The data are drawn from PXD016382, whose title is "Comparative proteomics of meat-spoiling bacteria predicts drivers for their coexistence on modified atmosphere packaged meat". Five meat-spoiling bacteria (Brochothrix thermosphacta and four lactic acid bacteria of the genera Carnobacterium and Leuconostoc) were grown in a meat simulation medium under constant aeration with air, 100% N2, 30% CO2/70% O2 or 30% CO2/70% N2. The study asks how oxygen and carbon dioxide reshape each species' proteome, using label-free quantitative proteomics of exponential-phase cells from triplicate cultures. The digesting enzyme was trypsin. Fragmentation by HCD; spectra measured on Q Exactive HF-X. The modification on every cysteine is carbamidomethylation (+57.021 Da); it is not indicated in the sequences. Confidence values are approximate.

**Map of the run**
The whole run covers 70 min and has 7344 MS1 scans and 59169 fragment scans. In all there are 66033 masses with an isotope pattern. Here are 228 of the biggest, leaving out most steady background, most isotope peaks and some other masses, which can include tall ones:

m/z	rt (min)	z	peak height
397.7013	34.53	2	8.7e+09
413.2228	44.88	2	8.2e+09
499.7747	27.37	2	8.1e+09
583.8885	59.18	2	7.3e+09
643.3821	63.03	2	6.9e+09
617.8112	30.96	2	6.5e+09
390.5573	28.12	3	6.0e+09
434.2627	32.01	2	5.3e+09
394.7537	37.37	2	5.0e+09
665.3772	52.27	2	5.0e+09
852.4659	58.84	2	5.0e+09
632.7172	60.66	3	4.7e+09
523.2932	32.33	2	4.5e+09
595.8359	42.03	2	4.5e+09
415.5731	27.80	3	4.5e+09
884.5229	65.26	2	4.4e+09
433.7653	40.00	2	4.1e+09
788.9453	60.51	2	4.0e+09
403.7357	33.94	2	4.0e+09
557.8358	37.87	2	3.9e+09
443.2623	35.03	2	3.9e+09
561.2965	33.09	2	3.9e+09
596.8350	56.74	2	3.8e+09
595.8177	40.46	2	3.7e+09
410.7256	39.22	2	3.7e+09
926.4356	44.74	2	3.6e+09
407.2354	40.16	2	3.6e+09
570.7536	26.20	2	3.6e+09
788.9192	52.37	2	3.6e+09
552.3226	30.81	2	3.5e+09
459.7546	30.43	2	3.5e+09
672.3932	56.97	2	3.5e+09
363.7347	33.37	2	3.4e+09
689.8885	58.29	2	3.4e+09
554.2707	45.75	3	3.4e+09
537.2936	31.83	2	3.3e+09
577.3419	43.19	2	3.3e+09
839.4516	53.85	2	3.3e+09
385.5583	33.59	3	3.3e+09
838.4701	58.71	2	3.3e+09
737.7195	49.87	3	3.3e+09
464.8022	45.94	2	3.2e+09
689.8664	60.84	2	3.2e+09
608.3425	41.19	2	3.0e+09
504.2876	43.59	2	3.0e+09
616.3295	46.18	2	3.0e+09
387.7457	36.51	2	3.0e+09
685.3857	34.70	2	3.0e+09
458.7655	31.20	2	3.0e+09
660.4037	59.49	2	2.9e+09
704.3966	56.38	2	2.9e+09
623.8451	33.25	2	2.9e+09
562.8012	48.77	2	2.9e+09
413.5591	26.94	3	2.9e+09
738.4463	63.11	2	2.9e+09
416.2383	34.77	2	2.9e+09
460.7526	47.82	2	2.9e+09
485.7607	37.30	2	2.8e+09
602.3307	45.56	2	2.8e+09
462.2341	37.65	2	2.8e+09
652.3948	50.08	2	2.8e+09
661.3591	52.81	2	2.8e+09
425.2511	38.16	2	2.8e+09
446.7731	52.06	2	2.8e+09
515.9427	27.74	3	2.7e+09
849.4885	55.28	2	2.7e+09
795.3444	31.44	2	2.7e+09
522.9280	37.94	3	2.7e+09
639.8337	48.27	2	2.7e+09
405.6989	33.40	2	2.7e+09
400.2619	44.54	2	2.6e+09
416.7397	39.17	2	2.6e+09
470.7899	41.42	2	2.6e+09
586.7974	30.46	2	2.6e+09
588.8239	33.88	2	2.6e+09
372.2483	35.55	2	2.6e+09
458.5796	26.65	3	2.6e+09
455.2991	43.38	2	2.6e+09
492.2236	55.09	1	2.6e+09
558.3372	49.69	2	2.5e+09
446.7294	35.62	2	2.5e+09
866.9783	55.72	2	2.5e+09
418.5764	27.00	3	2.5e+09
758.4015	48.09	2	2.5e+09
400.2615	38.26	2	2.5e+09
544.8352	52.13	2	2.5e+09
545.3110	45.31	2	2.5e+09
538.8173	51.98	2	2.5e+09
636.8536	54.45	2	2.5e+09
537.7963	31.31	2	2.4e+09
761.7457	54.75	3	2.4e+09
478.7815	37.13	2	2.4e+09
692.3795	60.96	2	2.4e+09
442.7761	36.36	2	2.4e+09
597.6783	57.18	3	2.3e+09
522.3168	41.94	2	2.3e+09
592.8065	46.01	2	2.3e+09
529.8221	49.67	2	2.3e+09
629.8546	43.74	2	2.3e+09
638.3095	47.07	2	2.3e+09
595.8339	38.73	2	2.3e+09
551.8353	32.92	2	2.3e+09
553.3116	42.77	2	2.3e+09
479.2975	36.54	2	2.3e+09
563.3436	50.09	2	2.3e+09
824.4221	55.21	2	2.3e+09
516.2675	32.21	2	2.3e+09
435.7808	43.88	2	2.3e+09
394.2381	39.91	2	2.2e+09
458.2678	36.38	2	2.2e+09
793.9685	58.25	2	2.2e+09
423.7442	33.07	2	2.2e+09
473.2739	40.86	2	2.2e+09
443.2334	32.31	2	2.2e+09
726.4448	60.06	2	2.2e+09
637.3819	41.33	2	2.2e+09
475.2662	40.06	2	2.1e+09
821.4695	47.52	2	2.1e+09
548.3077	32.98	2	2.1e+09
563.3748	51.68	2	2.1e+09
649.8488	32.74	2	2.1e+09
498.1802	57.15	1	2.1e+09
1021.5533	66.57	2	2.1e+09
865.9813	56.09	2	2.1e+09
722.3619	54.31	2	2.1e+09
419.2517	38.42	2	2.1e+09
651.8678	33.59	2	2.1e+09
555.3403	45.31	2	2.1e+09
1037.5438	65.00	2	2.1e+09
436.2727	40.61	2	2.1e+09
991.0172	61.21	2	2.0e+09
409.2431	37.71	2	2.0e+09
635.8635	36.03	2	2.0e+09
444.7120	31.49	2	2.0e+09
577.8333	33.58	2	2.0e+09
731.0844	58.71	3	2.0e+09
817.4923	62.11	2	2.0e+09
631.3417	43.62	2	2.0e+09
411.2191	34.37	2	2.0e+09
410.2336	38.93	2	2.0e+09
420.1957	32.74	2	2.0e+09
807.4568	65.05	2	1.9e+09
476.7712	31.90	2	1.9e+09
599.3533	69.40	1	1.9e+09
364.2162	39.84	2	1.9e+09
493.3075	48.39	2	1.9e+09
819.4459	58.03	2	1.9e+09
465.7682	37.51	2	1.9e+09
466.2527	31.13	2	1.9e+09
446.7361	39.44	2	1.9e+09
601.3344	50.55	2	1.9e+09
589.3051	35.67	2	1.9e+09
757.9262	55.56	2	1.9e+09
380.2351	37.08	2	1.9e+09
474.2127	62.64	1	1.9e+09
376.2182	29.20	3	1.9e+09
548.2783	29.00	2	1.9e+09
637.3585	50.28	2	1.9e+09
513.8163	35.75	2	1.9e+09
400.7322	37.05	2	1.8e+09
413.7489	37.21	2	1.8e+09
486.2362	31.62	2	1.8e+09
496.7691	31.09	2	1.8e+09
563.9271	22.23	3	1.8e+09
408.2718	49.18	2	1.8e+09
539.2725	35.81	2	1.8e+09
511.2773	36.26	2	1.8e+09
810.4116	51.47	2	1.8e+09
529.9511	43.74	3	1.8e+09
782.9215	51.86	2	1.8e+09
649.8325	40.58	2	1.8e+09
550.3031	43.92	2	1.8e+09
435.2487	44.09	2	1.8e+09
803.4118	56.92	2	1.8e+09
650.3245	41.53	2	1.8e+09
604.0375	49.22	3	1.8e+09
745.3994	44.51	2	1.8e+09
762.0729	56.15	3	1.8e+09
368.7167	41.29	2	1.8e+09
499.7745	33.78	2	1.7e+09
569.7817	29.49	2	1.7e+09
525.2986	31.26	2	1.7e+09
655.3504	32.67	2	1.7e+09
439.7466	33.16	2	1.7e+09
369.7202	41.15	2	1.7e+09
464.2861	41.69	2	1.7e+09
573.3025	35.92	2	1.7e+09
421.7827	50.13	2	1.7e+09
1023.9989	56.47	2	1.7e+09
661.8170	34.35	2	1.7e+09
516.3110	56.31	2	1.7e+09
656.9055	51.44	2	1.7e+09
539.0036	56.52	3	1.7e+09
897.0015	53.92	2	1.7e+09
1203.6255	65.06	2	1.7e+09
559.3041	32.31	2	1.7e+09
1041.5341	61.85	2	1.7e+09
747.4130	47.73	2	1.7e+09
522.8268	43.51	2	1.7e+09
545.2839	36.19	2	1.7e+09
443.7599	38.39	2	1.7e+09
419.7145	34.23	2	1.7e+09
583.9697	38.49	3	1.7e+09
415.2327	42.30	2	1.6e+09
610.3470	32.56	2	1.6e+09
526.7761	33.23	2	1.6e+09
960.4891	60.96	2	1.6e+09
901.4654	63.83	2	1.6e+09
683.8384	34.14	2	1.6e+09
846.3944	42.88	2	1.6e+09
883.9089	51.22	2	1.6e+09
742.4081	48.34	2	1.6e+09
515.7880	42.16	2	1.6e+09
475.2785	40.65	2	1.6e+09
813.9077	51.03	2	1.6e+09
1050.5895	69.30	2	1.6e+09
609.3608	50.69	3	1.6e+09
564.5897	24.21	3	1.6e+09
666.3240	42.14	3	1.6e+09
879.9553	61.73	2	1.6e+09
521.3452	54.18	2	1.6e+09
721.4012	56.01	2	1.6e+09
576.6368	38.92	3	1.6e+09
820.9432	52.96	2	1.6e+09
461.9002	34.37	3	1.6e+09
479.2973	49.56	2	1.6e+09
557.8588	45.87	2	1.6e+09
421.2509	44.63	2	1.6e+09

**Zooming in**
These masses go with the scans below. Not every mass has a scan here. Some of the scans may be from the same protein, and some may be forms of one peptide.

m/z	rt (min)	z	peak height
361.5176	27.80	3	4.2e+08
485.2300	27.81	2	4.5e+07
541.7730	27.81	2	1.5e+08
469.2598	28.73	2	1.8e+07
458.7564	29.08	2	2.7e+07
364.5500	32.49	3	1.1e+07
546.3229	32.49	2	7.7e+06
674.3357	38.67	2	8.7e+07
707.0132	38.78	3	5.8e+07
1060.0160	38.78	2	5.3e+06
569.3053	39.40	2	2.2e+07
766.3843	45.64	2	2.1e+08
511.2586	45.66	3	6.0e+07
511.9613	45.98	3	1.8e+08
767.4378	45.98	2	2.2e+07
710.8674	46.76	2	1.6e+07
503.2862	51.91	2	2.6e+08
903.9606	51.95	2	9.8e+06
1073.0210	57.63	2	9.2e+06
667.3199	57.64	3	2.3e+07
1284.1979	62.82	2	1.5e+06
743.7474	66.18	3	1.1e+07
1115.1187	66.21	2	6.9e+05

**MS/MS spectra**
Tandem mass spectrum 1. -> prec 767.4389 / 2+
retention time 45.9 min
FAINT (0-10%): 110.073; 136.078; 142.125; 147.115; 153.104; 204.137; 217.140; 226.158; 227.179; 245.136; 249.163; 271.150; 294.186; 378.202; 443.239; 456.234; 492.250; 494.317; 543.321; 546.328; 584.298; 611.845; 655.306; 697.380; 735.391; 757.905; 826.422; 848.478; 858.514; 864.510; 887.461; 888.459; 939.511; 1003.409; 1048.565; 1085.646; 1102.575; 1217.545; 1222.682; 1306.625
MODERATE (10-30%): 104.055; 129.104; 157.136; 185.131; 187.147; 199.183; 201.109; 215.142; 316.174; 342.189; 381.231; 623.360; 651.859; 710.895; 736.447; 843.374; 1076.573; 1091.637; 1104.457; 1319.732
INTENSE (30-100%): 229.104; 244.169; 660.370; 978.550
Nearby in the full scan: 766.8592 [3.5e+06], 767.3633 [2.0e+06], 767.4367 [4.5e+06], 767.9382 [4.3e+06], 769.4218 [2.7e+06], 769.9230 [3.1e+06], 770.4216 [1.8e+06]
Shortlist: {"ITPMINQIELHPK": "near certain, 99%"}
Annotated peaks: imm. M at 104.055 | imm. H at 110.073 | y1-H2O at 129.104 | y1 at 147.115 | a2 at 187.147 | PM-CO internal at 201.109 | b2 at 215.142 | MI-CO internal at 217.140 | y2-H2O at 226.158 | PM internal at 229.104 | y2 at 244.169 | MI internal at 245.136 | b3-H2O at 294.186 | PMI internal at 342.189 | y3 at 381.231 | b4 at 443.239 | PMIN internal at 456.234 | y4 at 494.317 | y9^2 at 546.328 | PMINQ internal at 584.298 | y10^2 at 611.845 | y5 at 623.360 | y11-NH3^2 at 651.859 | y11^2 at 660.370 | PMINQI internal at 697.380 | y12^2 at 710.895 | y6 at 736.447 | y7 at 864.510 | y8 at 978.550 | y9 at 1091.637 | y10 at 1222.682 | y11 at 1319.732
Looks chimeric with: ALMLTCGMYNSSGK (2+, m/z 766.86): b2 at 185.131 | y2 at 204.137 | b3 at 316.174 | y4 at 378.202 | y5 at 492.250 | y8 at 843.374 | y9 at 1003.409 | y10 at 1104.457 | y11 at 1217.545

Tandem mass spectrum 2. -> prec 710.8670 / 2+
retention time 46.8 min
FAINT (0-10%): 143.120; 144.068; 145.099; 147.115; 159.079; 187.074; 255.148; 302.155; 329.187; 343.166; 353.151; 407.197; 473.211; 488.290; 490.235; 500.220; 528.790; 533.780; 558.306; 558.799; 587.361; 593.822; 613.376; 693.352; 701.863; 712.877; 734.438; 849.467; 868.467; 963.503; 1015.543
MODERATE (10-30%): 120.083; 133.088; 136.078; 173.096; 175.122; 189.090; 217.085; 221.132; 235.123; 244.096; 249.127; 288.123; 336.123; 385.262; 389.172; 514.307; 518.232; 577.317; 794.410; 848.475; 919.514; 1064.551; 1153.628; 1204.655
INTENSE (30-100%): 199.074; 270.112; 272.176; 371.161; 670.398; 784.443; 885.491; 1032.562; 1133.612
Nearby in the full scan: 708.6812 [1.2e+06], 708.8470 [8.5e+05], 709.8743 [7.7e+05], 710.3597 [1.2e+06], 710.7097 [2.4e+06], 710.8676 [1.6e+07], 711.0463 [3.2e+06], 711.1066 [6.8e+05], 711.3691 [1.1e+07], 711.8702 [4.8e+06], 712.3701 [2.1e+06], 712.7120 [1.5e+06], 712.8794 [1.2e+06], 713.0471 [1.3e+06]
Shortlist: {"DTATFTNGVEIPR": "near certain, 99%"}
Annotated peaks: imm. F at 120.083 | TA-CO internal at 145.099 | TA internal at 173.096 | y1 at 175.122 | a2 at 189.090 | b2-H2O at 199.074 | b2 at 217.085 | TF-CO internal at 221.132 | TF internal at 249.127 | y2-NH3 at 255.148 | b3-H2O at 270.112 | y2 at 272.176 | b3 at 288.123 | b4-H2O at 371.161 | y3 at 385.262 | b4 at 389.172 | y4 at 514.307 | b5-H2O at 518.232 | y10-H2O^2 at 558.306 | y10-NH3^2 at 558.799 | y11-H2O^2 at 593.822 | y5 at 613.376 | y6 at 670.398 | prec-H2O^2 at 701.863 | y7 at 784.443 | y8-NH3 at 868.467 | y8 at 885.491 | y9-NH3 at 1015.543 | y9 at 1032.562 | y10 at 1133.612 | y11 at 1204.655

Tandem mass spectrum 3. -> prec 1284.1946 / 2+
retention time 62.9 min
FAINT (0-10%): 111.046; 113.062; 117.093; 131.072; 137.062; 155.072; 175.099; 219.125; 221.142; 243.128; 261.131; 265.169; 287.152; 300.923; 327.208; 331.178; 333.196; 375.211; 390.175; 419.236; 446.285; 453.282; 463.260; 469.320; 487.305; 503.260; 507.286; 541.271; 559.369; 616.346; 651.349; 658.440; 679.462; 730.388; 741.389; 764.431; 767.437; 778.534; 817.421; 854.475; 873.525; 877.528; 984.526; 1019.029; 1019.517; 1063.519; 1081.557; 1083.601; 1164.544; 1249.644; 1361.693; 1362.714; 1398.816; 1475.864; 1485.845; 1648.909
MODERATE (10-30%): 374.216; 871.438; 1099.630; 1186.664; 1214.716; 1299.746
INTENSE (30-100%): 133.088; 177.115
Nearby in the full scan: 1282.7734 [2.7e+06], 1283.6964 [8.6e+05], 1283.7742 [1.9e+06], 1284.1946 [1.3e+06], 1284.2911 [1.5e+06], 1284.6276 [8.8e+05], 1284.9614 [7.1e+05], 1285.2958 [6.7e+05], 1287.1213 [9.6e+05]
Shortlist: unassigned

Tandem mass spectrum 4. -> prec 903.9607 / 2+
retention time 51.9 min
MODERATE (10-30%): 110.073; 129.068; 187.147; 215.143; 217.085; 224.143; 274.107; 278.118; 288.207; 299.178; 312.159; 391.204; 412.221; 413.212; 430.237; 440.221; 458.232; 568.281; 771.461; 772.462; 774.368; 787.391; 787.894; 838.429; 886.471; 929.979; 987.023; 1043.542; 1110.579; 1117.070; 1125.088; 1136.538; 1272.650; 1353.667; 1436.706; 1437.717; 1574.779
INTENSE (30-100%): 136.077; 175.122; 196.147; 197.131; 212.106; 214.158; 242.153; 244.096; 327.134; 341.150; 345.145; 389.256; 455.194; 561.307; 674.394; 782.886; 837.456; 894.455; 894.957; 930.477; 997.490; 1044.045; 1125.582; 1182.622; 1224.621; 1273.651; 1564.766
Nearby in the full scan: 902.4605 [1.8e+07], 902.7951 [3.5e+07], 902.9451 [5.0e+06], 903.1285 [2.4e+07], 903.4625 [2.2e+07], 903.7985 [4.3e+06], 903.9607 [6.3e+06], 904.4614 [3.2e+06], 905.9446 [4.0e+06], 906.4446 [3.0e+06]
Shortlist: {"QLPNENICYLGDTLR as its M+1 isotope": "near certain, 99%"}
Annotated peaks: imm. Y at 136.077 | y1 at 175.122 | a2 at 214.158 | b2-H2O at 224.143 | b2 at 242.153 | GDT internal at 274.107 | y2 at 288.207 | PNE internal at 341.150 | y3 at 389.256 | PNEN internal at 455.194 | y5 at 561.307 | PNENI internal at 568.281 | y6 at 674.394 | y13-NH3^2 at 774.368 | y13^2 at 782.886 | y7 at 837.456 | prec-H2O^2 at 894.455 | prec-H2O^2 M+1 at 894.957 | y8 at 997.490 | y9 at 1110.579 | y10 at 1224.621 | y11 at 1353.667 | y13 at 1564.766

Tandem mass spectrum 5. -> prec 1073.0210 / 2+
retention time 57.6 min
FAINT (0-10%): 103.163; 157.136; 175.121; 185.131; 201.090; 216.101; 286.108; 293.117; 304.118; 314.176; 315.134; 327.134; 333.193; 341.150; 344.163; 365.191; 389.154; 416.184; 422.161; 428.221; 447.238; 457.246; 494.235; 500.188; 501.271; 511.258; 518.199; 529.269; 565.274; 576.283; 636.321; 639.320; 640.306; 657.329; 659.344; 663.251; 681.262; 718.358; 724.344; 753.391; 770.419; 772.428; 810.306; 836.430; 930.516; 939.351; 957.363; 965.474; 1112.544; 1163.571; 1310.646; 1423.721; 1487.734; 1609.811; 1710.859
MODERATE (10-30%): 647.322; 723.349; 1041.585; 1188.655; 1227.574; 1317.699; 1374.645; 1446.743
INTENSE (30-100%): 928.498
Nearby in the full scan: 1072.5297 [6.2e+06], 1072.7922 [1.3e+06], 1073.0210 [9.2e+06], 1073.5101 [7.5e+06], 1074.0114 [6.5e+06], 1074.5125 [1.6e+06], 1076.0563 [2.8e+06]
Shortlist: {"IAENTQLFDFELSAAEM[Oxidation]AK as its M+1 isotope": "very likely, 90%"}
Annotated peaks: a2 at 157.136 | b2 at 185.131 | b3 at 314.176 | AEN internal at 315.134 | NTQ internal at 344.163 | y3 at 365.191 | AENT internal at 416.184 | b4 at 428.221 | NTQL internal at 457.246 | y4 at 494.235 | a5 at 501.271 | b5-H2O at 511.258 | b5 at 529.269 | y5 at 565.274 | b6-H2O at 639.320 | b6-NH3 at 640.306 | b6 at 657.329 | y7-CH4SO at 659.344 | y7 at 723.349 | b7-NH3 at 753.391 | b7 at 770.419 | y8-CH4SO at 772.428 | y8 at 836.430 | y9 at 965.474 | y10 at 1112.544 | y11-CH4SO at 1163.571 | y11 at 1227.574 | y12-CH4SO at 1310.646 | y12 at 1374.645 | y13 at 1487.734

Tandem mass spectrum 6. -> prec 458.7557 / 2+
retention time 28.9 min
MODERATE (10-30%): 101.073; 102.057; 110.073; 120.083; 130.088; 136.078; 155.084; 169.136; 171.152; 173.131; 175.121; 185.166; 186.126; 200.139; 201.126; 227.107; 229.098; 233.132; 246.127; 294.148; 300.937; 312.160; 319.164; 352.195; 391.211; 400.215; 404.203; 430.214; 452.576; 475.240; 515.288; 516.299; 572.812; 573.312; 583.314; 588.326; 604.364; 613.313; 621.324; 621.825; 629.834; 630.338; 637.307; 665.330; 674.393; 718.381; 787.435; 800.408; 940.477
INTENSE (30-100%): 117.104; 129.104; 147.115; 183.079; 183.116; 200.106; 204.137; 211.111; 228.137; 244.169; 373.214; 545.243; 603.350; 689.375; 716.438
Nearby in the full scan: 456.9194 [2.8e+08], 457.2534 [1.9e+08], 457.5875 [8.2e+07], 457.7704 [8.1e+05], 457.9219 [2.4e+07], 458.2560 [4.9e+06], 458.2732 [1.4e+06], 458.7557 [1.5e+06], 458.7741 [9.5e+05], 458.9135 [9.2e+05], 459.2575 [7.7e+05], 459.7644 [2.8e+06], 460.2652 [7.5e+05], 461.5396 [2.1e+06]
Shortlist: {"VQTLACPK": "near certain, 99%"}
Annotated peaks: imm. Q at 101.073 | y1-H2O at 129.104 | y1-NH3 at 130.088 | y1 at 147.115 | a2 at 200.139 | b2-NH3 at 211.111 | b2 at 228.137 | y2 at 244.169 | b3-NH3 at 312.160 | y7-H2O^2 at 400.215 | y3 at 404.203 | y4 at 475.240 | y5 at 588.326 | y6 at 689.375 | y7-NH3 at 800.408

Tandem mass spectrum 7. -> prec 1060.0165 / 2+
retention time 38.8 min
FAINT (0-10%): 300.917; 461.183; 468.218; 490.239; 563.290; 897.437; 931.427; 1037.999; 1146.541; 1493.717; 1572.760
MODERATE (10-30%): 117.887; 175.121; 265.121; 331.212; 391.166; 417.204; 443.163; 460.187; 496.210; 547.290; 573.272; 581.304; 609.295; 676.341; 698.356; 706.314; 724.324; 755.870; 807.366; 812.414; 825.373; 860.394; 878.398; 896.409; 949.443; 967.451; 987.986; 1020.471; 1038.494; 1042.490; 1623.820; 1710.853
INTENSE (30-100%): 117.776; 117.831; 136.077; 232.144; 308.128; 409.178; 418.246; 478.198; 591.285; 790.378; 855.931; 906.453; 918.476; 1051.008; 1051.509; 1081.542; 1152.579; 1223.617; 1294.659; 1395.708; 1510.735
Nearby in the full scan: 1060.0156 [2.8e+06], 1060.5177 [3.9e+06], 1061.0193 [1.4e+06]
Shortlist: {"SGYTSIDTAAAYKNEESVGR": "near certain, 99%"}
Annotated peaks: imm. Y at 136.077 | y1 at 175.121 | y2 at 232.144 | YT internal at 265.121 | b3 at 308.128 | y3 at 331.212 | b4-H2O at 391.166 | b4 at 409.178 | TSID internal at 417.204 | y4 at 418.246 | a5 at 468.218 | b5-H2O at 478.198 | b5 at 496.210 | y5 at 547.290 | a6 at 581.304 | b6-H2O at 591.285 | b6 at 609.295 | y6 at 676.341 | y13^2 at 698.356 | b7-H2O at 706.314 | b7 at 724.324 | y14^2 at 755.870 | y7 at 790.378 | b8-H2O at 807.366 | y15^2 at 812.414 | b8 at 825.373 | y16^2 at 855.931 | b9-H2O at 878.398 | b9 at 896.409 | y17^2 at 906.453 | y8 at 918.476 | b10-H2O at 949.443 | b10 at 967.451 | y18^2 at 987.986 | b11-H2O at 1020.471 | b11 at 1038.494 | prec-H2O^2 at 1051.008 | prec-NH3^2 at 1051.509 | y9 at 1081.542 | y10 at 1152.579 | y11 at 1223.617 | y12 at 1294.659 | y13 at 1395.708 | y14-NH3 at 1493.717 | y14 at 1510.735 | y15 at 1623.820 | y16 at 1710.853

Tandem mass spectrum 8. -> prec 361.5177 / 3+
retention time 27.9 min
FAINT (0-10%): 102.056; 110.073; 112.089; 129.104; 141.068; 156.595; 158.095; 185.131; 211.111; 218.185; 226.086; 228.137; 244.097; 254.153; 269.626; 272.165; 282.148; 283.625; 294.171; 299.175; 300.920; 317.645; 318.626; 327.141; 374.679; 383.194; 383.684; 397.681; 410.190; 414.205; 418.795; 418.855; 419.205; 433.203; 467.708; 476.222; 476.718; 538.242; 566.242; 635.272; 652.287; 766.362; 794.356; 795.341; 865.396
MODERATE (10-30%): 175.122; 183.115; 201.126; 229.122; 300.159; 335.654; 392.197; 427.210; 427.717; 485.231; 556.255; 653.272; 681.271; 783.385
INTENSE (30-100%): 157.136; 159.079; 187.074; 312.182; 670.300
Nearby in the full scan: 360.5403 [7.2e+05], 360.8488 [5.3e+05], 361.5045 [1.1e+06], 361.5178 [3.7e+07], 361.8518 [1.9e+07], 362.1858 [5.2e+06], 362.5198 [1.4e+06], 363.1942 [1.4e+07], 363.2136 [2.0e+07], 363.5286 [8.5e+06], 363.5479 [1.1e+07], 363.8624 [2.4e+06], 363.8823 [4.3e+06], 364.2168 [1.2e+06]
Shortlist: {"IDALNEDHR": "near certain, 99%"}
Annotated peaks: imm. E at 102.056 | imm. H at 110.073 | imm. R-NH3 at 112.089 | y2^2 at 156.595 | AL-CO internal at 157.136 | y1-NH3 at 158.095 | DA-CO internal at 159.079 | y1 at 175.122 | AL internal at 185.131 | DA internal at 187.074 | a2 at 201.126 | b2-H2O at 211.111 | NE-H2O internal at 226.086 | LN internal at 228.137 | b2 at 229.122 | NE internal at 244.097 | y4-H2O^2 at 269.626 | a3 at 272.165 | b3-H2O at 282.148 | y2-H2O at 294.171 | ALN internal at 299.175 | b3 at 300.159 | y2 at 312.182 | y5-NH3^2 at 327.141 | y5^2 at 335.654 | y6-H2O^2 at 383.194 | y6-NH3^2 at 383.684 | y6^2 at 392.197 | DALN internal at 414.205 | y7-NH3^2 at 419.205 | y3 at 427.210 | y7^2 at 427.717 | y8-H2O^2 at 476.222 | y8-NH3^2 at 476.718 | y8^2 at 485.231 | y4-H2O at 538.242 | y4 at 556.255 | y5-H2O at 652.287 | y5-NH3 at 653.272 | y5 at 670.300 | y6-NH3 at 766.362 | y6 at 783.385

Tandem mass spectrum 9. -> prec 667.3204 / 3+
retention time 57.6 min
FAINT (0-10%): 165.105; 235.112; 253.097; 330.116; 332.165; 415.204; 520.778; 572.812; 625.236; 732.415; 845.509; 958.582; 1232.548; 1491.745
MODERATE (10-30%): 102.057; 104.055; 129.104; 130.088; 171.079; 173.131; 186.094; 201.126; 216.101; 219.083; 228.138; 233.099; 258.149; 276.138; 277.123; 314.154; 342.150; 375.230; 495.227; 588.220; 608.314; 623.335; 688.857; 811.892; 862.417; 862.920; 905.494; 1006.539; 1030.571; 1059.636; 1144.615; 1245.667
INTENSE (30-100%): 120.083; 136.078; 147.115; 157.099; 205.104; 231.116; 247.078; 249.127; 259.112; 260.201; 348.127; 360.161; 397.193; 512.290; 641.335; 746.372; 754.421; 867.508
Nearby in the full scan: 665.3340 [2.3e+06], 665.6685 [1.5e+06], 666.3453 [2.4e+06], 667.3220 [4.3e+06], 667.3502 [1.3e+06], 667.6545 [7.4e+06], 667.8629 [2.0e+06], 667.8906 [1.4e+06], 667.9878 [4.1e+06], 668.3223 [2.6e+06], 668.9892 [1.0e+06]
Shortlist: {"EFTMDMTNYLLEHDIK": "near certain, 99%"}
Annotated peaks: a1 at 102.057 | imm. M at 104.055 | imm. F at 120.083 | y1-H2O at 129.104 | y1-NH3 at 130.088 | imm. Y at 136.078 | y1 at 147.115 | TM-CO internal at 205.104 | TN internal at 216.101 | MD-CO internal at 219.083 | TM internal at 233.099 | MD internal at 247.078 | a2 at 249.127 | HD internal at 253.097 | b2-H2O at 259.112 | y2 at 260.201 | b2 at 277.123 | TMD-H2O internal at 330.116 | TMD internal at 348.127 | b3-H2O at 360.161 | y3 at 375.230 | LEHD internal at 495.227 | y4 at 512.290 | y9^2 at 572.812 | y10^2 at 623.335 | y5 at 641.335 | y11^2 at 688.857 | y12^2 at 746.372 | y6 at 754.421 | y13^2 at 811.892 | y14^2 at 862.417 | y14^2 M+1 at 862.920 | y7 at 867.508 | y8 at 1030.571 | y9 at 1144.615 | y10 at 1245.667 | y12 at 1491.745

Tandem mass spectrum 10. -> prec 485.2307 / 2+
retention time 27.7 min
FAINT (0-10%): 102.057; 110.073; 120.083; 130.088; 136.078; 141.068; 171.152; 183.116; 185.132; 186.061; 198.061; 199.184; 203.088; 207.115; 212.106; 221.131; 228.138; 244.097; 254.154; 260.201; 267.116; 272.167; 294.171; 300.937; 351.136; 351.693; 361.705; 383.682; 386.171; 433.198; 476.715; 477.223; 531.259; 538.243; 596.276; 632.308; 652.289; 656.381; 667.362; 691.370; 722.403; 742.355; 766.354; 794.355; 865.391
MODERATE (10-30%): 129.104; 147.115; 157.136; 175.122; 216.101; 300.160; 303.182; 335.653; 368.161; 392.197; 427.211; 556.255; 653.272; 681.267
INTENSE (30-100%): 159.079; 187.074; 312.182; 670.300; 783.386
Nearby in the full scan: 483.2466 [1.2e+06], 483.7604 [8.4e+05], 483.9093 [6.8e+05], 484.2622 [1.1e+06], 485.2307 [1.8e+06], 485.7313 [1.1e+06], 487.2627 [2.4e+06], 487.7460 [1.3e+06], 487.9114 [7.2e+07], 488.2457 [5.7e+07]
Against scan 8, the neutral mass is about 113.08 Da lighter. The two peak together, so the shorter may have broken off the longer in the ion source. Shared peaks include scan 8's y1, y2, y3, y4, y5, y5^2, y6 and y6^2. Shifted by that mass: scan 8's b3 to 187.074 (b2 here).
Shortlist: {"DALNEDHR": "near certain, 99%"}
Annotated peaks: imm. E at 102.057 | imm. H at 110.073 | AL-CO internal at 157.136 | a2 at 159.079 | y1 at 175.122 | AL internal at 185.132 | b2 at 187.074 | NE-CO internal at 216.101 | LN internal at 228.138 | NE internal at 244.097 | a3 at 272.167 | y2-H2O at 294.171 | b3 at 300.160 | y2 at 312.182 | y5^2 at 335.653 | y6-NH3^2 at 383.682 | y6^2 at 392.197 | y3 at 427.211 | prec-NH3^2 at 476.715 | y4-H2O at 538.243 | y4 at 556.255 | y5-H2O at 652.289 | y5-NH3 at 653.272 | y5 at 670.300 | y6-NH3 at 766.354 | y6 at 783.386

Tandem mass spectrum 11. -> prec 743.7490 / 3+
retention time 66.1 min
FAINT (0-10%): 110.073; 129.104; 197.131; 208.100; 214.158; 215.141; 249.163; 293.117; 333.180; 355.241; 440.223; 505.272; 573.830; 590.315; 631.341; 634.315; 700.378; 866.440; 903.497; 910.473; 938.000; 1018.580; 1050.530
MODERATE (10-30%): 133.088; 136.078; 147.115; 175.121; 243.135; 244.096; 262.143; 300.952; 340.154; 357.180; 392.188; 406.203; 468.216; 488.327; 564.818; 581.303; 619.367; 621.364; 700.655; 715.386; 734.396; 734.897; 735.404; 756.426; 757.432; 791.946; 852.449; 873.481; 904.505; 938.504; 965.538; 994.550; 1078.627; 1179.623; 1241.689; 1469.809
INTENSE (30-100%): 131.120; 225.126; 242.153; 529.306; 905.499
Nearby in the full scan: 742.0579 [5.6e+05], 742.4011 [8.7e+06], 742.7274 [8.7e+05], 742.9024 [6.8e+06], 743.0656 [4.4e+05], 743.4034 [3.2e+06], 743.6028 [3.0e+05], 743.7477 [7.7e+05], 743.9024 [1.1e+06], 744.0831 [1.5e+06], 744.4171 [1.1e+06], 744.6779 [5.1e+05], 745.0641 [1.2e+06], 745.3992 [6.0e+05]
Shortlist: {"LQLEYIDLYLIHWPVADK": "near certain, 99%"}
Annotated peaks: imm. H at 110.073 | y1-H2O at 129.104 | imm. Y at 136.078 | y1 at 147.115 | a2 at 214.158 | b2-NH3 at 225.126 | b2 at 242.153 | y2 at 262.143 | y3 at 333.180 | b3 at 355.241 | YID internal at 392.188 | LEY internal at 406.203 | YIDL internal at 505.272 | y5 at 529.306 | y6 at 715.386 | y12^2 at 735.404 | y13^2 at 791.946 | y7 at 852.449 | y14^2 at 873.481 | y15^2 at 938.000 | y15^2 M+1 at 938.504 | y8 at 965.538 | y16^2 at 994.550 | y9 at 1078.627 | y10 at 1241.689 | y12 at 1469.809

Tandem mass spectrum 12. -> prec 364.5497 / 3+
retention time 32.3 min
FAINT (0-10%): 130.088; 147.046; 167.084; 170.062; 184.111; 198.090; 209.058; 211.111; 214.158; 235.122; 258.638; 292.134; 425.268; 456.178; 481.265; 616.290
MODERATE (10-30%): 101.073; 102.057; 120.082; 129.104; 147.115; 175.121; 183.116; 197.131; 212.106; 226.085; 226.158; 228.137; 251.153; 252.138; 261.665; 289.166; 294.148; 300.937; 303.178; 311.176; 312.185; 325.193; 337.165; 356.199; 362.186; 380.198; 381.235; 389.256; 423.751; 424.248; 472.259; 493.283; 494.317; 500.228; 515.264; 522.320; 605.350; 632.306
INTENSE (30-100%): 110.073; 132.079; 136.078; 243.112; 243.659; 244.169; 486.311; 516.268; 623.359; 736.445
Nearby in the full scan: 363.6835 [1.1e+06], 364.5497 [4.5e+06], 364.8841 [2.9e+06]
Compared with scan 1, the neutral mass is about 442.24 Da lighter. The peaks in common include that scan's y1, y2, y3, y4, y5 and y6.
Shortlist: {"INQIELHPK": "near certain, 99%"}
Annotated peaks: imm. Q at 101.073 | imm. E at 102.057 | imm. H at 110.073 | y1-H2O at 129.104 | y1-NH3 at 130.088 | y1 at 147.115 | b2-NH3 at 211.111 | y2-H2O at 226.158 | b2 at 228.137 | y2 at 244.169 | y5-H2O^2 at 303.178 | y5^2 at 312.185 | b3 at 356.199 | ELH-H2O internal at 362.186 | ELH internal at 380.198 | y3 at 381.235 | y7-H2O^2 at 423.751 | y7-NH3^2 at 424.248 | y8-NH3^2 at 481.265 | IELH internal at 493.283 | y4 at 494.317 | y5-H2O at 605.350 | y5 at 623.359 | y6 at 736.445

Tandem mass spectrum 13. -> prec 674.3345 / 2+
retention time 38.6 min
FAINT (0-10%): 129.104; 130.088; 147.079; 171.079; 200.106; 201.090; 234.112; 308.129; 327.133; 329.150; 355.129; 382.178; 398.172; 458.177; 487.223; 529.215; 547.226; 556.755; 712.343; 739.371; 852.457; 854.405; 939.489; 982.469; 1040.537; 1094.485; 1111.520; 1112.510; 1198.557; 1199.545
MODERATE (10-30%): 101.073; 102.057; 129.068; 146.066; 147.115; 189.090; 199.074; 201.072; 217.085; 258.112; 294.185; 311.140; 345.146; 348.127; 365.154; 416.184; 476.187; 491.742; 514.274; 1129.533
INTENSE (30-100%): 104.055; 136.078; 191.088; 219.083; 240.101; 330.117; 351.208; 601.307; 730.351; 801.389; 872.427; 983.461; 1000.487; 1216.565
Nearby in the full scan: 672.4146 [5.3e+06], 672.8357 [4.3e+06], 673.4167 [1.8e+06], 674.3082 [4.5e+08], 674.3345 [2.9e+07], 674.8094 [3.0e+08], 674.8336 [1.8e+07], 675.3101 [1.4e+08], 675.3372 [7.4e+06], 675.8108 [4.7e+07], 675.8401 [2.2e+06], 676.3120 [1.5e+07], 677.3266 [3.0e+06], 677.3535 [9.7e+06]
Against scan 7, this peptide measures about 771.36 Da lighter. Recurring here: scan 7's b3. Shifted by that mass: scan 7's y8 to 147.115 (y1 here), y14 to 739.371 (y7 here), y15 to 852.457 (y8 here), y16 to 939.489 (y9 here).
Shortlist: {"SGYTSIDTAAAYK": "very likely, 90%"}
Annotated peaks: y1-H2O at 129.104 | y1-NH3 at 130.088 | imm. Y at 136.078 | y1 at 147.115 | b3 at 308.129 | y7 at 739.371 | y8 at 852.457 | y9 at 939.489 | y10 at 1040.537
Looks chimeric with: MSEQAAESYGFK (2+, m/z 674.31): b2 at 219.083 | y2 at 294.185 | b3 at 348.127 | y3 at 351.208 | b4 at 476.187 | y4 at 514.274 | b5 at 547.226 | y5 at 601.307 | y6 at 730.351 | y7 at 801.389 | y8 at 872.427 | y9 at 1000.487 | y10 at 1129.533 | y11 at 1216.565

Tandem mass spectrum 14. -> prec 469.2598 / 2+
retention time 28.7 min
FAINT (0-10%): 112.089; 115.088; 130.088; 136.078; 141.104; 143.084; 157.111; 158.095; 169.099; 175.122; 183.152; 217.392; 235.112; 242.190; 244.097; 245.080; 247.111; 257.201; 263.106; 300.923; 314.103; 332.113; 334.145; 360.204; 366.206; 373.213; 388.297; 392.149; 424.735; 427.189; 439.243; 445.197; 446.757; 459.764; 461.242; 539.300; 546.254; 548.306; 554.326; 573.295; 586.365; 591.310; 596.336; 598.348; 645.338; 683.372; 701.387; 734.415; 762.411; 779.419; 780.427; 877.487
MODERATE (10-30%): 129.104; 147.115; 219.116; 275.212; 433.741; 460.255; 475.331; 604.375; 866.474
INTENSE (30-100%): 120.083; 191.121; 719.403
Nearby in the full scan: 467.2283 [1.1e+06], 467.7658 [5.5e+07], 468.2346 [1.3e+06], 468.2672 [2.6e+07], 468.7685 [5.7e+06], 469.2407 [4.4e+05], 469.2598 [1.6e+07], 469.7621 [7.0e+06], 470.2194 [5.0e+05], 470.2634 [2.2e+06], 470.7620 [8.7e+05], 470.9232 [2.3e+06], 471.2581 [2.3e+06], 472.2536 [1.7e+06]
Shortlist: {"AFDESLKK": "near certain, 99%"}
Annotated peaks: imm. F at 120.083 | y1-H2O at 129.104 | y1-NH3 at 130.088 | y1 at 147.115 | a2 at 191.121 | b2 at 219.116 | FD-CO internal at 235.112 | LK internal at 242.190 | DE internal at 245.080 | y2-H2O at 257.201 | FD internal at 263.106 | y2 at 275.212 | DES-H2O internal at 314.103 | DES internal at 332.113 | b3 at 334.145 | y6^2 at 360.204 | y3 at 388.297 | FDE internal at 392.149 | y7-H2O^2 at 424.735 | y7^2 at 433.741 | DESL internal at 445.197 | prec-H2O^2 at 460.255 | y4 at 475.331 | y5-H2O at 586.365 | y5 at 604.375 | y6-H2O at 701.387 | y6 at 719.403 | y7 at 866.474

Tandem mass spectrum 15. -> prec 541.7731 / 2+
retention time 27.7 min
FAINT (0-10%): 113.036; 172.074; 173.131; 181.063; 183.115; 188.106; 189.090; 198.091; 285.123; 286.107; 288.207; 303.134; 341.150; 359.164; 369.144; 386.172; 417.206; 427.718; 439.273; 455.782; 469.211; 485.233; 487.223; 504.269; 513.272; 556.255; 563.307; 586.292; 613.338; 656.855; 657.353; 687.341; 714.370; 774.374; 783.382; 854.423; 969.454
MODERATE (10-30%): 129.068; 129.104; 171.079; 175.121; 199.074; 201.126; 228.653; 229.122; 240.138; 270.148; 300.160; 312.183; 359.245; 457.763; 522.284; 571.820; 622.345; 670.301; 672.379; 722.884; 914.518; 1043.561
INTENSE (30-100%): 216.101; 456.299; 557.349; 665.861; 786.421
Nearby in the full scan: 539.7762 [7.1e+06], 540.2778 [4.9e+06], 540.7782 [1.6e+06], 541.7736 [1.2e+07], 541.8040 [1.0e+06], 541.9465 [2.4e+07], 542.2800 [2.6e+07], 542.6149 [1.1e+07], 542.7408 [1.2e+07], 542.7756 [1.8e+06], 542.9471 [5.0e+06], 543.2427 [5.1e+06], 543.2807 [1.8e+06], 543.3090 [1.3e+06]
Same neutral mass as scan 8, in a different charge state and at about the same time. Shared peaks include scan 8's b3, y1, y2, y4, y5, y6, y7^2 and y8^2.
Shortlist: {"IDALNEDHR": "near certain, 99%"}
Annotated peaks: y1 at 175.121 | a2 at 201.126 | b2 at 229.122 | b3 at 300.160 | y2 at 312.183 | y7^2 at 427.718 | y8^2 at 485.233 | y4 at 556.255 | y5 at 670.301 | y6 at 783.382 | y7 at 854.423 | y8 at 969.454

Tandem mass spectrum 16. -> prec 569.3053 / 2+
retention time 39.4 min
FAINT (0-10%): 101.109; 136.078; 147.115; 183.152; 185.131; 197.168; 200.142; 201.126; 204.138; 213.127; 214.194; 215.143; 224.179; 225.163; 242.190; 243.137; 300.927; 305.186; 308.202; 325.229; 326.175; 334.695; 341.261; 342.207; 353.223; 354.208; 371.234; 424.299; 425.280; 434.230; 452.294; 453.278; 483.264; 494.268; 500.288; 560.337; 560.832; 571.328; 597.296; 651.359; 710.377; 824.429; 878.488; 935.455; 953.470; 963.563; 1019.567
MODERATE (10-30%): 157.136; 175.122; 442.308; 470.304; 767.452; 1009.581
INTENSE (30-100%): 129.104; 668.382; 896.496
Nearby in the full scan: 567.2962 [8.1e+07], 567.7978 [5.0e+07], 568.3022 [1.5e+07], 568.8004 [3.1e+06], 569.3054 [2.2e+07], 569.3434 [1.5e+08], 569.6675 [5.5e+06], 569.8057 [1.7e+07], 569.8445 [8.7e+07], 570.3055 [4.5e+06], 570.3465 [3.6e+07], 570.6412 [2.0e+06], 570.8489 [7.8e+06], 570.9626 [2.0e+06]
Shortlist: {"ALENLYETGK": "very likely, 90%"}
Annotated peaks: imm. K at 101.109 | y1-H2O at 129.104 | imm. Y at 136.078 | y1 at 147.115 | a2 at 157.136 | b2 at 185.131 | y2 at 204.138 | y3 at 305.186 | y4 at 434.230 | y5 at 597.296 | y6 at 710.377 | y7 at 824.429 | y8-H2O at 935.455 | y8 at 953.470
Looks chimeric with: KLEVPAPIDR (2+, m/z 569.34): y1 at 175.122 | b2 at 242.190 | b3 at 371.234 | b4 at 470.304 | y4 at 500.288 | y5 at 571.328 | y6 at 668.382 | y7 at 767.452 | y8 at 896.496 | b9 at 963.563 | y9 at 1009.581

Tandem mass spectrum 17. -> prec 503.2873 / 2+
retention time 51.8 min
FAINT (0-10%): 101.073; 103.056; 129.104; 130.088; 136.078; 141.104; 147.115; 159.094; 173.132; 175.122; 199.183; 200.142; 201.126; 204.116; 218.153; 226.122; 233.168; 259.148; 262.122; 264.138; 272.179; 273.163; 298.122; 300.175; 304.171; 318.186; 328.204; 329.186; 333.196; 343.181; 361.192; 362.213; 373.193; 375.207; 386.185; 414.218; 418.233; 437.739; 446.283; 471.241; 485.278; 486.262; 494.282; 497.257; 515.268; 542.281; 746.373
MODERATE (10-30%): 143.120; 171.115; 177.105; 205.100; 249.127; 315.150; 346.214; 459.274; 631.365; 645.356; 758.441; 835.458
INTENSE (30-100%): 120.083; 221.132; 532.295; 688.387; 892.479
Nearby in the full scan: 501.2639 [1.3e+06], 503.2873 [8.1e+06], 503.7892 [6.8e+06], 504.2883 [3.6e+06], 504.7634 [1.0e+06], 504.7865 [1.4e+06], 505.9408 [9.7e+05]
Shortlist: {"LGFGVWQAK": "near certain, 99%"}
Annotated peaks: imm. Q at 101.073 | imm. F at 120.083 | y1-H2O at 129.104 | y1-NH3 at 130.088 | a2 at 143.120 | y1 at 147.115 | imm. W at 159.094 | b2 at 171.115 | GF-CO internal at 177.105 | y2-H2O at 200.142 | y2-NH3 at 201.126 | GF internal at 205.100 | y2 at 218.153 | GFG internal at 262.122 | b3-H2O at 300.175 | FGV internal at 304.171 | WQ internal at 315.150 | b3 at 318.186 | y3-H2O at 328.204 | y3-NH3 at 329.186 | GVW internal at 343.181 | y3 at 346.214 | GFGV internal at 361.192 | b4 at 375.207 | WQA internal at 386.185 | VWQ internal at 414.218 | y7^2 at 418.233 | GVWQ internal at 471.241 | prec-H2O^2 at 494.282 | y4-NH3 at 515.268 | y4 at 532.295 | y5 at 631.365 | y6 at 688.387 | y7 at 835.458 | y8 at 892.479

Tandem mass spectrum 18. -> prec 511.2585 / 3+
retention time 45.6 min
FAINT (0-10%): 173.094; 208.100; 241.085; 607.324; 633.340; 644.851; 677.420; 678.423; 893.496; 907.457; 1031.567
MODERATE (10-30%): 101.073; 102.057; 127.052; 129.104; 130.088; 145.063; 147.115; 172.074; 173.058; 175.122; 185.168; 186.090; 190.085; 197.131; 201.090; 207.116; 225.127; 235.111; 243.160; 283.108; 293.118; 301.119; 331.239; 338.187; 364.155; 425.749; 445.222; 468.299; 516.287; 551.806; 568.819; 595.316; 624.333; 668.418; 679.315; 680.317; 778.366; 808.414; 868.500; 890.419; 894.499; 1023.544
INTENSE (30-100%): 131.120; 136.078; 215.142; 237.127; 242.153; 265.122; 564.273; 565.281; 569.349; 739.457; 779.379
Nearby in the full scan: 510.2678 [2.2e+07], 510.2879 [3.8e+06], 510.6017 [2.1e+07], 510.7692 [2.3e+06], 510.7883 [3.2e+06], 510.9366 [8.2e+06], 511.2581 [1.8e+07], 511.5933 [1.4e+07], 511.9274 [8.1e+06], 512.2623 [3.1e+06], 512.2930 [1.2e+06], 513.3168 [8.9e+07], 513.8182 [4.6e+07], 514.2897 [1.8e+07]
Shortlist: {"DGQEAYEAVTHALK": "near certain, 99%"}
Annotated peaks: imm. Q at 101.073 | imm. E at 102.057 | y1-H2O at 129.104 | y1-NH3 at 130.088 | imm. Y at 136.078 | a2 at 145.063 | y1 at 147.115 | b2 at 173.058 | b3-H2O at 283.108 | b3 at 301.119 | y3 at 331.239 | VTH internal at 338.187 | EAY internal at 364.155 | y8-H2O^2 at 425.749 | y4 at 468.299 | y9^2 at 516.287 | y10^2 at 551.806 | y5 at 569.349 | y11-H2O^2 at 607.324 | y6 at 668.418 | y7 at 739.457 | y8 at 868.500 | y9 at 1031.567

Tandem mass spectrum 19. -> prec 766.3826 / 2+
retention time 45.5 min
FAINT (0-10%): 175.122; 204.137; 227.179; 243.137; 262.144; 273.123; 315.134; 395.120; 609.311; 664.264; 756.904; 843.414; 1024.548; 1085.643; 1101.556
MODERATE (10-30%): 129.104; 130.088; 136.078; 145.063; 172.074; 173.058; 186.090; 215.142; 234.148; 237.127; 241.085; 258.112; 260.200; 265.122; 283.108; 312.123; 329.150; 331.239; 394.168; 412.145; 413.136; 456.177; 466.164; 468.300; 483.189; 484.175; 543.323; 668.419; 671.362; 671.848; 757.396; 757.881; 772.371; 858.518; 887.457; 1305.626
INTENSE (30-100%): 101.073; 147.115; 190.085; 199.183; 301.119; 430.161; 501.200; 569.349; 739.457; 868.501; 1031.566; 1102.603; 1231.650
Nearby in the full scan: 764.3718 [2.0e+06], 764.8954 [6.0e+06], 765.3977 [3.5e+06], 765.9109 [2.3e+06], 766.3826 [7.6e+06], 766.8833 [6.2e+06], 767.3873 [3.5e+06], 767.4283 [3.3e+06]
Same neutral mass as scan 18, in a different charge state and at about the same time. Shared peaks include scan 18's y1, y3, y4, y5, y6, y7, y8 and y9.
Shortlist: {"DGQEAYEAVTHALK": "near certain, 99%"}
Annotated peaks: imm. Q at 101.073 | y1-H2O at 129.104 | y1-NH3 at 130.088 | imm. Y at 136.078 | a2 at 145.063 | y1 at 147.115 | b2 at 173.058 | GQ internal at 186.090 | QE internal at 258.112 | y2 at 260.200 | a3 at 273.123 | b3-H2O at 283.108 | b3 at 301.119 | GQE internal at 315.134 | QEA internal at 329.150 | y3 at 331.239 | b4-NH3 at 413.136 | b4 at 430.161 | y4 at 468.300 | b5-H2O at 483.189 | b5-NH3 at 484.175 | b5 at 501.200 | y5 at 569.349 | b6 at 664.264 | y6 at 668.419 | y12-NH3^2 at 671.848 | y7 at 739.457 | y8 at 868.501 | y9 at 1031.566 | y10 at 1102.603 | y11 at 1231.650

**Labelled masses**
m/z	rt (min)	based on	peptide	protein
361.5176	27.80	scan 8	IDALNEDHR	Aldo/keto reductase (A0A1D2L5Q5)
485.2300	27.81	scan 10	DALNEDHR	Aldo/keto reductase (A0A1D2L5Q5)
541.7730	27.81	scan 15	IDALNEDHR	Aldo/keto reductase (A0A1D2L5Q5)
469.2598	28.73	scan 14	AFDESLKK	Aldo/keto reductase (A0A1D2L5Q5)
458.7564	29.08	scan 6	VQTLACPK	murI
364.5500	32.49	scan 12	INQIELHPK	Aldo/keto reductase (A0A1D2L5Q5)
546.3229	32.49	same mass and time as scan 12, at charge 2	INQIELHPK	Aldo/keto reductase (A0A1D2L5Q5)
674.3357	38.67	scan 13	SGYTSIDTAAAYK	Aldo/keto reductase (A0A1D2L5Q5)
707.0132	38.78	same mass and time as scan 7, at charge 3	SGYTSIDTAAAYKNEESVGR	Aldo/keto reductase (A0A1D2L5Q5)
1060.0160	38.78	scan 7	SGYTSIDTAAAYKNEESVGR	Aldo/keto reductase (A0A1D2L5Q5)
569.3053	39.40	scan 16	ALENLYETGK	Aldo/keto reductase (A0A1D2L5Q5)
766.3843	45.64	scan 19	DGQEAYEAVTHALK	Aldo/keto reductase (A0A1D2L5Q5)
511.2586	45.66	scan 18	DGQEAYEAVTHALK	Aldo/keto reductase (A0A1D2L5Q5)
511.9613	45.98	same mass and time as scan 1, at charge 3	ITPMINQIELHPK	Aldo/keto reductase (A0A1D2L5Q5)
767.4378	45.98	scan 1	ITPMINQIELHPK	Aldo/keto reductase (A0A1D2L5Q5)
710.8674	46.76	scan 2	DTATFTNGVEIPR	Aldo/keto reductase (A0A1D2L5Q5)
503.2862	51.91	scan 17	LGFGVWQAK	Aldo/keto reductase (A0A1D2L5Q5)
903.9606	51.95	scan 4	QLPNENICYLGDTLR as its M+1 isotope	murI
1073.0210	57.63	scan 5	IAENTQLFDFELSAAEM[Oxidation]AK as its M+1 isotope	Aldo/keto reductase (A0A1D2L5Q5)
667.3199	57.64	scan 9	EFTMDMTNYLLEHDIK	murI
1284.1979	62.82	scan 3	no label	-
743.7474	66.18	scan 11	LQLEYIDLYLIHWPVADK	Aldo/keto reductase (A0A1D2L5Q5)
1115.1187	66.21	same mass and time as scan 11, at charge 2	LQLEYIDLYLIHWPVADK	Aldo/keto reductase (A0A1D2L5Q5)

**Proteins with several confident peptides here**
- Scans 1, 2, 5, 7, 8, 10, 11, 12, 13, 14, 15, 16, 17, 18 and 19: 13 peptides of Aldo/keto reductase (CNY62_03035, A0A1D2L5Q5). These scans cover residues 5-60, 91-116, 123-132, 155-167 and 237-264 of its 274 residues.
- Scans 4, 6 and 9: 3 peptides of Glutamate racemase (murI, A0A1D2LZX2). These scans cover residues 24-38, 51-66 and 138-145 of its 269 residues.